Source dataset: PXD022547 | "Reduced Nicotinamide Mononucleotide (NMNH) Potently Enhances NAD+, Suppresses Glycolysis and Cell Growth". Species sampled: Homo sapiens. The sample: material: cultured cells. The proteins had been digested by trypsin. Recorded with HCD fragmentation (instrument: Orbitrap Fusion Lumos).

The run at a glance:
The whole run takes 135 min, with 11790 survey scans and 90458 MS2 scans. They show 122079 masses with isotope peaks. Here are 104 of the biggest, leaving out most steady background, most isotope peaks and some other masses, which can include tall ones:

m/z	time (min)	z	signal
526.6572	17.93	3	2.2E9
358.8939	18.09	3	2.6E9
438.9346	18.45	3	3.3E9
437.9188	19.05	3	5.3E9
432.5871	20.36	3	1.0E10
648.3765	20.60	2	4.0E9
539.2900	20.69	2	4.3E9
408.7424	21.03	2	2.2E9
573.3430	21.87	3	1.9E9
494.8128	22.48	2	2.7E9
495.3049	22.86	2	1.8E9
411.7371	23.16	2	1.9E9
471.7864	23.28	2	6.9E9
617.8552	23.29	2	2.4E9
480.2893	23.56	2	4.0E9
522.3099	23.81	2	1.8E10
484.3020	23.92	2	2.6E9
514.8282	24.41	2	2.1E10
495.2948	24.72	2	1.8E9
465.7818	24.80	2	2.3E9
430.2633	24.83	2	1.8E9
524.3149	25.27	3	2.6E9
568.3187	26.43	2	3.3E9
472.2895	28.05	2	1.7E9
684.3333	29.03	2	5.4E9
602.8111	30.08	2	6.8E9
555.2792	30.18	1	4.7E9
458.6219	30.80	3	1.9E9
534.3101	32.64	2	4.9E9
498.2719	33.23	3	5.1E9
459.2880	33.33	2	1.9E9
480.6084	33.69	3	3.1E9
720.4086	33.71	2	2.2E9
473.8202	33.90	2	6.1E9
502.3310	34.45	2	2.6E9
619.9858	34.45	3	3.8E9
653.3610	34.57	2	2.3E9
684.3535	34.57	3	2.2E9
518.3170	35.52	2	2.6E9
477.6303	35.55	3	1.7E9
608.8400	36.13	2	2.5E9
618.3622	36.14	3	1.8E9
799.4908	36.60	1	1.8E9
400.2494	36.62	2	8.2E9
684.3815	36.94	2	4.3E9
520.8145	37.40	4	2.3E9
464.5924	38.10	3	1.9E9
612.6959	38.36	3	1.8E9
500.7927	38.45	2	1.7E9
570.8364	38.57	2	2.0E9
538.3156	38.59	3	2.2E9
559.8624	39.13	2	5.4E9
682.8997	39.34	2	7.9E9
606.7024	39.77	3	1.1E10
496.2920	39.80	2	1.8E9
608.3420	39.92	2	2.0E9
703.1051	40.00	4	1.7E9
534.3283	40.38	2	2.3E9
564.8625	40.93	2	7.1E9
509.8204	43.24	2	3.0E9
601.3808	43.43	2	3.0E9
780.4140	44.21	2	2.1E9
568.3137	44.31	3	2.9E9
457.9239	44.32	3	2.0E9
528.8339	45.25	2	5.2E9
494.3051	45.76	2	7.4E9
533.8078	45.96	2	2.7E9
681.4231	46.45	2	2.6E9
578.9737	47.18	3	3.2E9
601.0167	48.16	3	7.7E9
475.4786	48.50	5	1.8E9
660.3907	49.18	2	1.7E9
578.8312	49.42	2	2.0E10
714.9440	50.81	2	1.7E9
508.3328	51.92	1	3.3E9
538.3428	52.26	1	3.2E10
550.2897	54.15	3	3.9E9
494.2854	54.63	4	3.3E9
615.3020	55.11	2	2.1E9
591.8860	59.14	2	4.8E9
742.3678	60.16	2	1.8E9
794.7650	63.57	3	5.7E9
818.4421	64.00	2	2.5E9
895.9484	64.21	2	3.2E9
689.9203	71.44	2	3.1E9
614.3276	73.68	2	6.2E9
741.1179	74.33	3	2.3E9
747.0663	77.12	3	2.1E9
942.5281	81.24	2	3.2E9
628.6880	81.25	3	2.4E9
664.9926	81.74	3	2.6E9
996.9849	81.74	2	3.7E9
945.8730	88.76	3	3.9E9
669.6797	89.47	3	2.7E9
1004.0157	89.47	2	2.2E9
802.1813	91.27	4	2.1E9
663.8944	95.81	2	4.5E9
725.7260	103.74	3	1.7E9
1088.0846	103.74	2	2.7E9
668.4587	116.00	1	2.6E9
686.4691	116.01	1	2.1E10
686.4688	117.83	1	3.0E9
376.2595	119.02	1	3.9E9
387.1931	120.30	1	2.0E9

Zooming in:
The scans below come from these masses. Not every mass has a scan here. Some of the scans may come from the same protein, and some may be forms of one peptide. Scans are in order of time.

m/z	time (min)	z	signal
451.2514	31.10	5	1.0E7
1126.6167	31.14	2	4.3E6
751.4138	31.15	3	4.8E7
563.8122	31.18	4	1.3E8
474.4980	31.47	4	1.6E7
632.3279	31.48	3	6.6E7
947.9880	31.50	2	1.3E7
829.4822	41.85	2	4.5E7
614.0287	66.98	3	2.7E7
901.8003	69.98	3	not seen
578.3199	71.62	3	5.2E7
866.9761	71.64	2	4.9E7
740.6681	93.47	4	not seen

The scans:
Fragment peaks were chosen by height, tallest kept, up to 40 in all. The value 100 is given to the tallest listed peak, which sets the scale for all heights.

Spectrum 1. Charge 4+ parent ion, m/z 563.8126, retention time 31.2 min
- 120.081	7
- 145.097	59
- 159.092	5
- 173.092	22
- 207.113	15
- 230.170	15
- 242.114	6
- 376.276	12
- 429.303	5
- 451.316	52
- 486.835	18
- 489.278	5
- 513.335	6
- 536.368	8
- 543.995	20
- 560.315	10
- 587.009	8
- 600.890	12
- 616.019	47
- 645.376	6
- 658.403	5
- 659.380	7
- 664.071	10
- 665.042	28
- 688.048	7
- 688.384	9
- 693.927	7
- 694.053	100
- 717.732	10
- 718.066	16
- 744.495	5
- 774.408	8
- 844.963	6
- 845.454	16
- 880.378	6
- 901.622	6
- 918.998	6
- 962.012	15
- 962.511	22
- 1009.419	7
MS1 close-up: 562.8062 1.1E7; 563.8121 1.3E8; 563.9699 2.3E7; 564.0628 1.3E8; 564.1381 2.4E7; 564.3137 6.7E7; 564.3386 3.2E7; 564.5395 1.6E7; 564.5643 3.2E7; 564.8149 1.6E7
Best candidate: TASFSESRADEVAPAK[TMT6plex]K[TMT6plex] - firm, 99%
Protein: ATP-citrate synthase (ACLY, P53396)
Identified fragments:
- 120.081	7 = imm(F)
- 145.097	59 = a2+
- 159.092	5 = n/a
- 173.092	22 = b2+
- 207.113	15 = n/a
- 230.170	15 = whole tag
- 242.114	6 = b3-H2O+
- 376.276	12 = y1+
- 429.303	5 = internal AK[TMT6plex]
- 451.316	52 = y4++
- 486.835	18 = y5++
- 489.278	5 = n/a
- 513.335	6 = n/a
- 536.368	8 = y6++
- 543.995	20 = y11+++
- 560.315	10 = n/a
- 587.009	8 = y12+++
- 600.890	12 = y7++
- 616.019	47 = y13+++
- 645.376	6 = n/a
- 658.403	5 = y8++
- 659.380	7 = n/a
- 664.071	10 = n/a
- 665.042	28 = y14+++
- 688.048	7 = n/a
- 688.384	9 = n/a
- 693.927	7 = y9++
- 694.053	100 = y15+++
- 717.732	10 = y16+++
- 718.066	16 = y16+++ isotope
- 744.495	5 = n/a
- 774.408	8 = n/a
- 844.963	6 = n/a
- 845.454	16 = n/a
- 880.378	6 = n/a
- 901.622	6 = y4+
- 918.998	6 = n/a
- 962.012	15 = n/a
- 962.511	22 = n/a
- 1009.419	7 = n/a

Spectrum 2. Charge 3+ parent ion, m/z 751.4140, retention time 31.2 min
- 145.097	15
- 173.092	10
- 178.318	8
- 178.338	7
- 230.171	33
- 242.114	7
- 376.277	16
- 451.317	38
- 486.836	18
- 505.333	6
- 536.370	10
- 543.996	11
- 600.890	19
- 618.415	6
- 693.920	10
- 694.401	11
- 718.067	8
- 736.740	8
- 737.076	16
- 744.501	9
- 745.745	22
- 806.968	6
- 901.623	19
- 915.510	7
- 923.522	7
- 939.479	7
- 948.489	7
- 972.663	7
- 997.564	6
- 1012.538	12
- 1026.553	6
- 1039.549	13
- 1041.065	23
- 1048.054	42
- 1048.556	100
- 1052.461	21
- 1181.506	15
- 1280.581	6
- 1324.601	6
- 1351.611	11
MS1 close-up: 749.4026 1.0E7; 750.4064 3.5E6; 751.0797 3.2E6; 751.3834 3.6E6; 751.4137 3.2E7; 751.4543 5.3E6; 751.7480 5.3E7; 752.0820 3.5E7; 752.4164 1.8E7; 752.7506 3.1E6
Same neutral mass as scan 1, in a different charge state and at about the same time. Shared peaks include that scan's b2+, y1+, y4+, y4++, y5++, y6++, y7++ and y9++.
Best candidate: TASFSESRADEVAPAK[TMT6plex]K[TMT6plex] - firm, 99%
Protein: ATP-citrate synthase (ACLY, P53396)
Identified fragments:
- 145.097	15 = a2+
- 173.092	10 = b2+
- 178.318	8 = n/a
- 178.338	7 = n/a
- 230.171	33 = whole tag
- 242.114	7 = b3-H2O+
- 376.277	16 = y1+
- 451.317	38 = y4++
- 486.836	18 = y5++
- 505.333	6 = n/a
- 536.370	10 = y6++
- 543.996	11 = n/a
- 600.890	19 = y7++
- 618.415	6 = n/a
- 693.920	10 = y9++
- 694.401	11 = n/a
- 718.067	8 = n/a
- 736.740	8 = n/a
- 737.076	16 = n/a
- 744.501	9 = n/a
- 745.745	22 = prec-NH3+++
- 806.968	6 = y11-NH3++
- 901.623	19 = y4+
- 915.510	7 = n/a
- 923.522	7 = y13++
- 939.479	7 = n/a
- 948.489	7 = n/a
- 972.663	7 = y5+
- 997.564	6 = n/a
- 1012.538	12 = n/a
- 1026.553	6 = n/a
- 1039.549	13 = n/a
- 1041.065	23 = n/a
- 1048.054	42 = n/a
- 1048.556	100 = n/a
- 1052.461	21 = b10+
- 1181.506	15 = b11+
- 1280.581	6 = b12+
- 1324.601	6 = n/a
- 1351.611	11 = b13+

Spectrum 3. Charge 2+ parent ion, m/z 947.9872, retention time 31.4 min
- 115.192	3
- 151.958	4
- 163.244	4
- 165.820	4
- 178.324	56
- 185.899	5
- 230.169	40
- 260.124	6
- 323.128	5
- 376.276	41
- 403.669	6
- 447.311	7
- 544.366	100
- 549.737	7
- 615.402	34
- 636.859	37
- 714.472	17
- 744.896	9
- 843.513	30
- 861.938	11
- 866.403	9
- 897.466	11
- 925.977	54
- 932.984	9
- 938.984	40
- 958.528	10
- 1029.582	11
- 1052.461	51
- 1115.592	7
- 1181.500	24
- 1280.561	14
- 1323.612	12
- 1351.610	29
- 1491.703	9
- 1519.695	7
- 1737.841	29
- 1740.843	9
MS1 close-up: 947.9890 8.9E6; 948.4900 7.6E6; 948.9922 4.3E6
Against scan 2, the neutral mass is about 357.26 Da lighter. The peaks in common include that scan's b10+, b11+, b12+, b13+ and y1+. Moved by the same mass, divided by the ion's charge: scan 2's y4+ to 544.366 (y3+ here), y5+ to 615.402 (y4+ here), y13++ to 744.896 (y12++ here).
Best candidate: TASFSESRADEVAPAK[TMT6plex] - firm, 99%
Protein: ATP-citrate synthase (ACLY, P53396)
Identified fragments:
- 115.192	3 = n/a
- 151.958	4 = n/a
- 163.244	4 = n/a
- 165.820	4 = n/a
- 178.324	56 = n/a
- 185.899	5 = n/a
- 230.169	40 = whole tag
- 260.124	6 = b3+
- 323.128	5 = n/a
- 376.276	41 = y1+
- 403.669	6 = n/a
- 447.311	7 = y2+
- 544.366	100 = y3+
- 549.737	7 = n/a
- 615.402	34 = y4+
- 636.859	37 = y10++
- 714.472	17 = y5+
- 744.896	9 = y12++
- 843.513	30 = y6+
- 861.938	11 = y14++
- 866.403	9 = b8+
- 897.466	11 = y15++
- 925.977	54 = n/a
- 932.984	9 = n/a
- 938.984	40 = prec-H2O++
- 958.528	10 = y7+
- 1029.582	11 = y8+
- 1052.461	51 = b10+
- 1115.592	7 = n/a
- 1181.500	24 = b11+
- 1280.561	14 = b12+
- 1323.612	12 = a13+
- 1351.610	29 = b13+
- 1491.703	9 = a15+
- 1519.695	7 = b15+
- 1737.841	29 = n/a
- 1740.843	9 = n/a

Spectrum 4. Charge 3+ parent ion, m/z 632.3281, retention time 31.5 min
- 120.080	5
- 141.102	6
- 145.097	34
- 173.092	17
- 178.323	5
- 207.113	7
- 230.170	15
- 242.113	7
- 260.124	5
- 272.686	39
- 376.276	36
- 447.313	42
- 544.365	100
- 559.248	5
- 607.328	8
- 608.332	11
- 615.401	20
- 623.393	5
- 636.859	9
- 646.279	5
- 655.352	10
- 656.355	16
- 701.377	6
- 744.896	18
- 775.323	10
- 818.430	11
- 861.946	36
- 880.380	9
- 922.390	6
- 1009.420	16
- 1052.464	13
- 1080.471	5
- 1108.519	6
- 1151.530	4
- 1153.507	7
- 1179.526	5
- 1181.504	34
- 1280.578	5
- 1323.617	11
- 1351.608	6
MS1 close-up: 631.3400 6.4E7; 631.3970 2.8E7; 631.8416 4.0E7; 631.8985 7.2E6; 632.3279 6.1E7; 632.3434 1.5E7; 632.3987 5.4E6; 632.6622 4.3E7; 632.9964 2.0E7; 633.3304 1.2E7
Same neutral mass as scan 3, at another charge and at about the same time. The peaks in common include scan 3's b13+, y1+, y2+, y3+, y4+, y10++, y12++ and y14++.
Best candidate: TASFSESRADEVAPAK[TMT6plex] - firm, 99%
Protein: ATP-citrate synthase (ACLY, P53396)
Identified fragments:
- 120.080	5 = imm(F)
- 141.102	6 = n/a
- 145.097	34 = a2+
- 173.092	17 = b2+
- 178.323	5 = n/a
- 207.113	7 = n/a
- 230.170	15 = whole tag
- 242.113	7 = b3-H2O+
- 260.124	5 = b3+
- 272.686	39 = y3++
- 376.276	36 = y1+
- 447.313	42 = y2+
- 544.365	100 = y3+
- 559.248	5 = n/a
- 607.328	8 = n/a
- 608.332	11 = n/a
- 615.401	20 = y4+
- 623.393	5 = n/a
- 636.859	9 = y10++
- 646.279	5 = n/a
- 655.352	10 = n/a
- 656.355	16 = n/a
- 701.377	6 = y11++
- 744.896	18 = y12++
- 775.323	10 = n/a
- 818.430	11 = y13++
- 861.946	36 = y14++
- 880.380	9 = n/a
- 922.390	6 = n/a
- 1009.420	16 = n/a
- 1052.464	13 = b10+
- 1080.471	5 = n/a
- 1108.519	6 = n/a
- 1151.530	4 = n/a
- 1153.507	7 = a11+
- 1179.526	5 = n/a
- 1181.504	34 = b11+
- 1280.578	5 = b12+
- 1323.617	11 = a13+
- 1351.608	6 = b13+

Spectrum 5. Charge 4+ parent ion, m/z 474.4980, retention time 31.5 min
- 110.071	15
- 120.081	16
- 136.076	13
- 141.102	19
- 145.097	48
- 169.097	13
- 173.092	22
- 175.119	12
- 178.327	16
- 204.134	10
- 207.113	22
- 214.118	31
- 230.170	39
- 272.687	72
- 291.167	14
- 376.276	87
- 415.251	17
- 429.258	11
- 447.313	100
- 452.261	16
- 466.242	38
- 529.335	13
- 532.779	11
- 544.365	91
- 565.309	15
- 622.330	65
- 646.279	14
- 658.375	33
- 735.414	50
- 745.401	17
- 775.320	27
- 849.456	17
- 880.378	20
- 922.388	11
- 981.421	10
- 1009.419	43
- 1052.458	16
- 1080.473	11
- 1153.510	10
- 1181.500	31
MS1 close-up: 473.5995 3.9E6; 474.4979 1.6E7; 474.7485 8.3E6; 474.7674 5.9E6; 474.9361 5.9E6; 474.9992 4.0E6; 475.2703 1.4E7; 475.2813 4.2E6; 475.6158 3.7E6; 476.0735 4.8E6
The same neutral mass as scan 4, in a different charge state and at about the same time. The peaks in common include that scan's b2+, b10+, b11+, y1+, y2+, y3+ and y3++.
Best candidate: TASFSESRADEVAPAK[TMT6plex] - good, 90%
Protein: ATP-citrate synthase (ACLY, P53396)
Identified fragments:
- 110.071	15 = n/a
- 120.081	16 = imm(F)
- 136.076	13 = n/a
- 141.102	19 = internal AP-CO
- 145.097	48 = a2+
- 169.097	13 = internal AP
- 173.092	22 = b2+
- 175.119	12 = n/a
- 178.327	16 = n/a
- 204.134	10 = n/a
- 207.113	22 = n/a
- 214.118	31 = n/a
- 230.170	39 = whole tag
- 272.687	72 = y3++
- 291.167	14 = n/a
- 376.276	87 = y1+
- 415.251	17 = n/a
- 429.258	11 = n/a
- 447.313	100 = y2+
- 452.261	16 = n/a
- 466.242	38 = n/a
- 529.335	13 = n/a
- 532.779	11 = n/a
- 544.365	91 = y3+
- 565.309	15 = n/a
- 622.330	65 = n/a
- 646.279	14 = n/a
- 658.375	33 = n/a
- 735.414	50 = n/a
- 745.401	17 = n/a
- 775.320	27 = n/a
- 849.456	17 = n/a
- 880.378	20 = n/a
- 922.388	11 = n/a
- 981.421	10 = n/a
- 1009.419	43 = n/a
- 1052.458	16 = b10+
- 1080.473	11 = n/a
- 1153.510	10 = a11+
- 1181.500	31 = b11+

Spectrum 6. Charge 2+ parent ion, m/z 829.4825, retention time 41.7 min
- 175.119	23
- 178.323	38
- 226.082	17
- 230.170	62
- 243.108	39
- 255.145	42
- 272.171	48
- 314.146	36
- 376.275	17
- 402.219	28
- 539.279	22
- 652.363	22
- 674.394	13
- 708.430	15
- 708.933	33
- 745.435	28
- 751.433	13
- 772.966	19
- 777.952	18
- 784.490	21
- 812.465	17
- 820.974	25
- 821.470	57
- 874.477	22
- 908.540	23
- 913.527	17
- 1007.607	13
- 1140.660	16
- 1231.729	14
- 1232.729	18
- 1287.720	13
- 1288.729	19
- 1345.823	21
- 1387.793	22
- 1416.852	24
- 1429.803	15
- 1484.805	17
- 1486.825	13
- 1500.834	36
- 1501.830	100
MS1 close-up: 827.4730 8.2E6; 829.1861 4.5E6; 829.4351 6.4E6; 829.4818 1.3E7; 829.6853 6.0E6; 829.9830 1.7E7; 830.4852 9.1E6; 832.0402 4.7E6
Best candidate: NQALK[TMT6plex]EAGVFVPR - firm, 99%
Protein: ATP-citrate synthase (ACLY, P53396)
Identified fragments:
- 175.119	23 = y1+
- 178.323	38 = n/a
- 226.082	17 = b2-NH3+
- 230.170	62 = whole tag
- 243.108	39 = b2+
- 255.145	42 = y2-NH3+
- 272.171	48 = y2+
- 314.146	36 = b3+
- 376.275	17 = n/a
- 402.219	28 = n/a
- 539.279	22 = n/a
- 652.363	22 = n/a
- 674.394	13 = y6+
- 708.430	15 = y11++
- 708.933	33 = n/a
- 745.435	28 = y7+
- 751.433	13 = n/a
- 772.966	19 = n/a
- 777.952	18 = n/a
- 784.490	21 = b5+
- 812.465	17 = n/a
- 820.974	25 = prec-NH3++
- 821.470	57 = n/a
- 874.477	22 = y8+
- 908.540	23 = n/a
- 913.527	17 = b6+
- 1007.607	13 = n/a
- 1140.660	16 = b9+
- 1231.729	14 = y9+
- 1232.729	18 = y9+ isotope
- 1287.720	13 = b10+
- 1288.729	19 = b10+ isotope
- 1345.823	21 = n/a
- 1387.793	22 = n/a
- 1416.852	24 = n/a
- 1429.803	15 = n/a
- 1484.805	17 = n/a
- 1486.825	13 = n/a
- 1500.834	36 = n/a
- 1501.830	100 = n/a

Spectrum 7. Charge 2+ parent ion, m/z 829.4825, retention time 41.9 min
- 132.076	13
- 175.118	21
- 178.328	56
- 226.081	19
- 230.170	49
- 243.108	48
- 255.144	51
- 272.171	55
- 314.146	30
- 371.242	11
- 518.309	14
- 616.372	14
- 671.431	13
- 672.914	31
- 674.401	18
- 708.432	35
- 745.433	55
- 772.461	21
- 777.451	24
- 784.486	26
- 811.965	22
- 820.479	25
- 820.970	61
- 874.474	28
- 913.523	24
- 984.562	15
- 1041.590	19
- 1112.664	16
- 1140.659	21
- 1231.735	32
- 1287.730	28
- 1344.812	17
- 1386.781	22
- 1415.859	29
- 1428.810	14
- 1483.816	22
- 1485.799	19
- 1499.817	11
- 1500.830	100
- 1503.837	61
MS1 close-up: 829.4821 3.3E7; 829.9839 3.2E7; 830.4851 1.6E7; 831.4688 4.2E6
Same precursor as scan 6 and at about the same time. The peaks in common include that scan's b10+, y1+, y2+, y6+, y7+, y8+, y9+ and y11++.
Best candidate: NQALK[TMT6plex]EAGVFVPR - firm, 99%
Protein: ATP-citrate synthase (ACLY, P53396)
Identified fragments:
- 132.076	13 = n/a
- 175.118	21 = y1+
- 178.328	56 = n/a
- 226.081	19 = b2-NH3+
- 230.170	49 = whole tag
- 243.108	48 = b2+
- 255.144	51 = y2-NH3+
- 272.171	55 = y2+
- 314.146	30 = b3+
- 371.242	11 = y3+
- 518.309	14 = y4+
- 616.372	14 = y9++
- 671.431	13 = internal ALK[TMT6plex]E
- 672.914	31 = y10++
- 674.401	18 = y6+
- 708.432	35 = y11++
- 745.433	55 = y7+
- 772.461	21 = y12++
- 777.451	24 = n/a
- 784.486	26 = b5+
- 811.965	22 = n/a
- 820.479	25 = prec-H2O++
- 820.970	61 = prec-NH3++
- 874.474	28 = y8+
- 913.523	24 = b6+
- 984.562	15 = b7+
- 1041.590	19 = b8+
- 1112.664	16 = a9+
- 1140.659	21 = b9+
- 1231.735	32 = y9+
- 1287.730	28 = b10+
- 1344.812	17 = y10+
- 1386.781	22 = b11+
- 1415.859	29 = y11+
- 1428.810	14 = n/a
- 1483.816	22 = n/a
- 1485.799	19 = n/a
- 1499.817	11 = n/a
- 1500.830	100 = n/a
- 1503.837	61 = n/a

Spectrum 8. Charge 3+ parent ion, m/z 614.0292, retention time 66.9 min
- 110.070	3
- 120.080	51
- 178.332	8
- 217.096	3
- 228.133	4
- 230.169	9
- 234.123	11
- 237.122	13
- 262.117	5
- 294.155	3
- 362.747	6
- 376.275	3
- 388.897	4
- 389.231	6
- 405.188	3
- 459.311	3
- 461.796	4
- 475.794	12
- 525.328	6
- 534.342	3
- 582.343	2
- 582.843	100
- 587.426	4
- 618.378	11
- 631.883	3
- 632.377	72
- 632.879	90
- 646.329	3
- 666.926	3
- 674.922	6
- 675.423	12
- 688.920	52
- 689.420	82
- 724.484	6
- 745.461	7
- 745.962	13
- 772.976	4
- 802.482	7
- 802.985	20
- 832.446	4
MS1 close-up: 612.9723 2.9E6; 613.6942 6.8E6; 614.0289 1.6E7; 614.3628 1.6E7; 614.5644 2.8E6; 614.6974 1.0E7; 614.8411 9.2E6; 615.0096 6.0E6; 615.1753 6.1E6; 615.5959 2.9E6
Best candidate: [TMT6plex]-K[TMT6plex]HPEVDVLINFA - firm, 99%
Protein: ATP-citrate synthase (ACLY, P53396)
Identified fragments:
- 110.070	3 = imm(H)
- 120.080	51 = imm(F)
- 178.332	8 = n/a
- 217.096	3 = n/a
- 228.133	4 = internal IN
- 230.169	9 = whole tag
- 234.123	11 = internal NF-CO
- 237.122	13 = y2+
- 262.117	5 = internal NF
- 294.155	3 = n/a
- 362.747	6 = b2++
- 376.275	3 = n/a
- 388.897	4 = n/a
- 389.231	6 = n/a
- 405.188	3 = n/a
- 459.311	3 = n/a
- 461.796	4 = n/a
- 475.794	12 = b4++
- 525.328	6 = b5++
- 534.342	3 = n/a
- 582.343	2 = n/a
- 582.843	100 = b6++
- 587.426	4 = b1+
- 618.378	11 = n/a
- 631.883	3 = n/a
- 632.377	72 = b7++
- 632.879	90 = b7++ isotope
- 646.329	3 = n/a
- 666.926	3 = n/a
- 674.922	6 = n/a
- 675.423	12 = n/a
- 688.920	52 = b8++
- 689.420	82 = b8++ isotope
- 724.484	6 = b2+
- 745.461	7 = b9++
- 745.962	13 = n/a
- 772.976	4 = n/a
- 802.482	7 = b10++
- 802.985	20 = n/a
- 832.446	4 = n/a

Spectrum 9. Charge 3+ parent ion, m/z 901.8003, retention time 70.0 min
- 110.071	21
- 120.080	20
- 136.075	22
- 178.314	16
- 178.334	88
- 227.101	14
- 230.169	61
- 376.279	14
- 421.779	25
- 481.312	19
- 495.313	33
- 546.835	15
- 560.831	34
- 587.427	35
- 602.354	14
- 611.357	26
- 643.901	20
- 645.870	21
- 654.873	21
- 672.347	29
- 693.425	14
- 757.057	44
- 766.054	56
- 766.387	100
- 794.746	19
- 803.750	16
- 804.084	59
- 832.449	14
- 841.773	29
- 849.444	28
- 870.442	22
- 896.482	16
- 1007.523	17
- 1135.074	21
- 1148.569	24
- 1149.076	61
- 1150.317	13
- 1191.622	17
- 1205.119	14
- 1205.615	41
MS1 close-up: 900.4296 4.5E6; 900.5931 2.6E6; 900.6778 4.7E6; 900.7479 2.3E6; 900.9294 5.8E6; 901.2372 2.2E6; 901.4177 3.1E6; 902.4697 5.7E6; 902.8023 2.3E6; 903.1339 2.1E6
Best candidate: [TMT6plex]-K[TMT6plex]PASFMTSIC[Carbamidomethyl]DERGQELIY - firm, 99%
Protein: ATP-citrate synthase (ACLY, P53396)
Identified fragments:
- 110.071	21 = n/a
- 120.080	20 = imm(F)
- 136.075	22 = imm(Y)
- 178.314	16 = n/a
- 178.334	88 = n/a
- 227.101	14 = n/a
- 230.169	61 = whole tag
- 376.279	14 = n/a
- 421.779	25 = b4++
- 481.312	19 = n/a
- 495.313	33 = b5++
- 546.835	15 = n/a
- 560.831	34 = b6++
- 587.427	35 = b1+
- 602.354	14 = b7-H2O++
- 611.357	26 = b7++
- 643.901	20 = n/a
- 645.870	21 = b8-H2O++
- 654.873	21 = b8++
- 672.347	29 = n/a
- 693.425	14 = n/a
- 757.057	44 = n/a
- 766.054	56 = n/a
- 766.387	100 = n/a
- 794.746	19 = n/a
- 803.750	16 = n/a
- 804.084	59 = n/a
- 832.449	14 = n/a
- 841.773	29 = n/a
- 849.444	28 = n/a
- 870.442	22 = n/a
- 896.482	16 = n/a
- 1007.523	17 = y8+
- 1135.074	21 = n/a
- 1148.569	24 = b16++
- 1149.076	61 = b16++ isotope
- 1150.317	13 = n/a
- 1191.622	17 = n/a
- 1205.119	14 = b17++
- 1205.615	41 = n/a

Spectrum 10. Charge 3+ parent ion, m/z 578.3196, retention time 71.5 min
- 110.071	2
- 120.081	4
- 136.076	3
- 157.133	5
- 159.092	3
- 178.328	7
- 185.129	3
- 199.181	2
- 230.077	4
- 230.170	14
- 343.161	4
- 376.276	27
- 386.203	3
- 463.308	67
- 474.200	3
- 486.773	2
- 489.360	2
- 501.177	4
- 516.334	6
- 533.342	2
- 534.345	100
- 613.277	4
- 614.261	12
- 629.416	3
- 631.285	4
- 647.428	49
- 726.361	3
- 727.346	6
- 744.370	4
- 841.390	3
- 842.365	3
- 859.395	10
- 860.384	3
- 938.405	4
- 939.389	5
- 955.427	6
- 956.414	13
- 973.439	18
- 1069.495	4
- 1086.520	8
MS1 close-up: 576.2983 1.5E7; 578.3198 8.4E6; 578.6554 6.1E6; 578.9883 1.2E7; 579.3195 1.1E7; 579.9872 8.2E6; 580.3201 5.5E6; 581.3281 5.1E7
Best candidate: IGNTGGMLDNILASK[TMT6plex] - firm, 99%
Protein: ATP-citrate synthase (ACLY, P53396)
Identified fragments:
- 110.071	2 = n/a
- 120.081	4 = n/a
- 136.076	3 = n/a
- 157.133	5 = internal LA-CO
- 159.092	3 = n/a
- 178.328	7 = n/a
- 185.129	3 = internal LA
- 199.181	2 = n/a
- 230.077	4 = internal DN
- 230.170	14 = whole tag
- 343.161	4 = internal LDN
- 376.276	27 = y1+
- 386.203	3 = b4+
- 463.308	67 = y2+
- 474.200	3 = internal MLDN
- 486.773	2 = n/a
- 489.360	2 = n/a
- 501.177	4 = n/a
- 516.334	6 = y3-H2O+
- 533.342	2 = n/a
- 534.345	100 = y3+
- 613.277	4 = b7-H2O+
- 614.261	12 = b7-NH3+
- 629.416	3 = y4-H2O+
- 631.285	4 = b7+
- 647.428	49 = y4+
- 726.361	3 = b8-H2O+
- 727.346	6 = b8-NH3+
- 744.370	4 = b8+
- 841.390	3 = b9-H2O+
- 842.365	3 = b9-NH3+
- 859.395	10 = b9+
- 860.384	3 = n/a
- 938.405	4 = n/a
- 939.389	5 = n/a
- 955.427	6 = b10-H2O+
- 956.414	13 = b10-NH3+
- 973.439	18 = b10+
- 1069.495	4 = b11-NH3+
- 1086.520	8 = b11+

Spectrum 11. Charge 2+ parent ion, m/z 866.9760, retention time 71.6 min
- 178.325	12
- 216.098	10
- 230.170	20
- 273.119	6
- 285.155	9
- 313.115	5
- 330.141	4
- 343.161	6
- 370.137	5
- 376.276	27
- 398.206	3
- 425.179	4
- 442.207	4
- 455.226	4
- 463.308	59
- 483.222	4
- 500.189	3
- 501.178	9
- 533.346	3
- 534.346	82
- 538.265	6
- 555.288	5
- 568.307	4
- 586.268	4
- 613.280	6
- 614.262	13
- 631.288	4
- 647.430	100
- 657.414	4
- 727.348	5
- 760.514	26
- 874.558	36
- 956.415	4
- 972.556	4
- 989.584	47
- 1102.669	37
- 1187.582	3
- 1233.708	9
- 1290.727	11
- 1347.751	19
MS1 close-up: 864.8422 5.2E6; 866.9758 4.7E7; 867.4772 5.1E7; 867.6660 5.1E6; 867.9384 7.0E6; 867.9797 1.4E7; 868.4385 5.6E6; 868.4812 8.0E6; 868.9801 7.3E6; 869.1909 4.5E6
The same neutral mass as scan 10, in a different charge state and at about the same time. The peaks in common include scan 10's b7+, y1+, y2+, y3+ and y4+.
Best candidate: IGNTGGMLDNILASK[TMT6plex] - firm, 99%
Protein: ATP-citrate synthase (ACLY, P53396)
Identified fragments:
- 178.325	12 = n/a
- 216.098	10 = internal NT
- 230.170	20 = whole tag
- 273.119	6 = internal GNT
- 285.155	9 = b3+
- 313.115	5 = n/a
- 330.141	4 = internal GNTG
- 343.161	6 = internal LDN
- 370.137	5 = n/a
- 376.276	27 = y1+
- 398.206	3 = n/a
- 425.179	4 = n/a
- 442.207	4 = n/a
- 455.226	4 = n/a
- 463.308	59 = y2+
- 483.222	4 = b6-NH3+
- 500.189	3 = n/a
- 501.178	9 = n/a
- 533.346	3 = n/a
- 534.346	82 = y3+
- 538.265	6 = n/a
- 555.288	5 = n/a
- 568.307	4 = n/a
- 586.268	4 = n/a
- 613.280	6 = b7-H2O+
- 614.262	13 = b7-NH3+
- 631.288	4 = b7+
- 647.430	100 = y4+
- 657.414	4 = n/a
- 727.348	5 = b8-NH3+
- 760.514	26 = y5+
- 874.558	36 = y6+
- 956.415	4 = b10-NH3+
- 972.556	4 = y7-NH3+
- 989.584	47 = y7+
- 1102.669	37 = y8+
- 1187.582	3 = n/a
- 1233.708	9 = y9+
- 1290.727	11 = y10+
- 1347.751	19 = y11+

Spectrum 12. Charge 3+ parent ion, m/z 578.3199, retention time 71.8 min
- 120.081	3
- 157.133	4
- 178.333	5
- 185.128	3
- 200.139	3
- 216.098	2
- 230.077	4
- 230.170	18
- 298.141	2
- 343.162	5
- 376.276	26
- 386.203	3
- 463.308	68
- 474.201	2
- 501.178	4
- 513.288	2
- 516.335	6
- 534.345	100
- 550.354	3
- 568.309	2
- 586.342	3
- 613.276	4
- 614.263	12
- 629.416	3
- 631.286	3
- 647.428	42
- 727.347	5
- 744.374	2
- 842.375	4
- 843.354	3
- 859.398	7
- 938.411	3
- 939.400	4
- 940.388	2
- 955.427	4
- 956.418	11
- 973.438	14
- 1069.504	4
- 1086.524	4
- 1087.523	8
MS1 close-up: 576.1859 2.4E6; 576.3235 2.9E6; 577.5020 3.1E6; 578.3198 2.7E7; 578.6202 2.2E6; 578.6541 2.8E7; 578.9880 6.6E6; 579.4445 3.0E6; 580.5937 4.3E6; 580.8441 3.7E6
Same neutral mass as scan 11, in a different charge state and at about the same time. Recurring here: scan 11's b7+, y1+, y2+, y3+ and y4+.
Best candidate: IGNTGGMLDNILASK[TMT6plex] - firm, 99%
Protein: ATP-citrate synthase (ACLY, P53396)
Identified fragments:
- 120.081	3 = n/a
- 157.133	4 = internal LA-CO
- 178.333	5 = n/a
- 185.128	3 = internal LA
- 200.139	3 = n/a
- 216.098	2 = internal NT
- 230.077	4 = internal DN
- 230.170	18 = whole tag
- 298.141	2 = n/a
- 343.162	5 = internal LDN
- 376.276	26 = y1+
- 386.203	3 = b4+
- 463.308	68 = y2+
- 474.201	2 = internal MLDN
- 501.178	4 = n/a
- 513.288	2 = n/a
- 516.335	6 = y3-H2O+
- 534.345	100 = y3+
- 550.354	3 = n/a
- 568.309	2 = n/a
- 586.342	3 = n/a
- 613.276	4 = b7-H2O+
- 614.263	12 = b7-NH3+
- 629.416	3 = y4-H2O+
- 631.286	3 = b7+
- 647.428	42 = y4+
- 727.347	5 = b8-NH3+
- 744.374	2 = b8+
- 842.375	4 = b9-NH3+
- 843.354	3 = n/a
- 859.398	7 = b9+
- 938.411	3 = n/a
- 939.400	4 = n/a
- 940.388	2 = n/a
- 955.427	4 = b10-H2O+
- 956.418	11 = b10-NH3+
- 973.438	14 = b10+
- 1069.504	4 = b11-NH3+
- 1086.524	4 = b11+
- 1087.523	8 = n/a

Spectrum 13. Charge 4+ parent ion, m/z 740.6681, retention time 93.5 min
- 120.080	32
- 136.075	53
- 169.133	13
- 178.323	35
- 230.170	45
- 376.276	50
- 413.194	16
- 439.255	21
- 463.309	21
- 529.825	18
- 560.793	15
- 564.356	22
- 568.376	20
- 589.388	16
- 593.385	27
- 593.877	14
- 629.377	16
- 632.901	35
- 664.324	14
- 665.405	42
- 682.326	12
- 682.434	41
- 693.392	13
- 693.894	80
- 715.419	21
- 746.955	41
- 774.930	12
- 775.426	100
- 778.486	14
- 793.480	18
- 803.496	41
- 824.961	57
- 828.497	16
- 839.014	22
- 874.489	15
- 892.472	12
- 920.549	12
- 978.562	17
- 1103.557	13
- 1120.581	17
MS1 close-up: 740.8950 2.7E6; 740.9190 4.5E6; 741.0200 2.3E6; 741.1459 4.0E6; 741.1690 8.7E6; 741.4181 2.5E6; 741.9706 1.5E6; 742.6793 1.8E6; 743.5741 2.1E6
Best candidate: QHFPATPLLDYALEVEK[TMT6plex]ITTSK[TMT6plex] - firm, 99%
Protein: ATP-citrate synthase (ACLY, P53396)
Identified fragments:
- 120.080	32 = imm(F)
- 136.075	53 = imm(Y)
- 169.133	13 = n/a
- 178.323	35 = n/a
- 230.170	45 = whole tag
- 376.276	50 = y1+
- 413.194	16 = b3+
- 439.255	21 = internal PLLD
- 463.309	21 = y2+
- 529.825	18 = n/a
- 560.793	15 = b10++
- 564.356	22 = y3+
- 568.376	20 = y6++
- 589.388	16 = n/a
- 593.385	27 = n/a
- 593.877	14 = n/a
- 629.377	16 = n/a
- 632.901	35 = y7++
- 664.324	14 = b6-H2O+
- 665.405	42 = y4+
- 682.326	12 = b6+
- 682.434	41 = y8++
- 693.392	13 = n/a
- 693.894	80 = n/a
- 715.419	21 = internal EVEK[TMT6plex]
- 746.955	41 = y9++
- 774.930	12 = n/a
- 775.426	100 = n/a
- 778.486	14 = y5+
- 793.480	18 = n/a
- 803.496	41 = y10++
- 824.961	57 = n/a
- 828.497	16 = n/a
- 839.014	22 = y11++
- 874.489	15 = n/a
- 892.472	12 = b8+
- 920.549	12 = y12++
- 978.562	17 = n/a
- 1103.557	13 = b10-NH3+
- 1120.581	17 = b10+

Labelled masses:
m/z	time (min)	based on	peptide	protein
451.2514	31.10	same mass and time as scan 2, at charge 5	TASFSESRADEVAPAK[TMT6plex]K[TMT6plex]	ACLY
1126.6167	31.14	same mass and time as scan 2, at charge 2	TASFSESRADEVAPAK[TMT6plex]K[TMT6plex]	ACLY
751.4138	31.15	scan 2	TASFSESRADEVAPAK[TMT6plex]K[TMT6plex]	ACLY
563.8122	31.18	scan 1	TASFSESRADEVAPAK[TMT6plex]K[TMT6plex]	ACLY
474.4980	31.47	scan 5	TASFSESRADEVAPAK[TMT6plex]	ACLY
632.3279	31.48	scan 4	TASFSESRADEVAPAK[TMT6plex]	ACLY
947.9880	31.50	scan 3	TASFSESRADEVAPAK[TMT6plex]	ACLY
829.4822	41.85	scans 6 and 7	NQALK[TMT6plex]EAGVFVPR	ACLY
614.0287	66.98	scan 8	[TMT6plex]-K[TMT6plex]HPEVDVLINFA	ACLY
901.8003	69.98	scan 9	[TMT6plex]-K[TMT6plex]PASFMTSIC[Carbamidomethyl]DERGQELIY	ACLY
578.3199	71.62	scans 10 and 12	IGNTGGMLDNILASK[TMT6plex]	ACLY
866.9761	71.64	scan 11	IGNTGGMLDNILASK[TMT6plex]	ACLY
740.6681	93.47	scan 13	QHFPATPLLDYALEVEK[TMT6plex]ITTSK[TMT6plex]	ACLY

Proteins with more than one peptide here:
- Scans 1, 2, 3, 4, 5, 6, 7, 8, 9, 10, 11, 12 and 13: 7 peptides of ATP-citrate synthase (ACLY, P53396). These scans cover residues 453-469, 562-573, 636-650, 776-788, 836-854 and 996-1017 of its 1101 residues.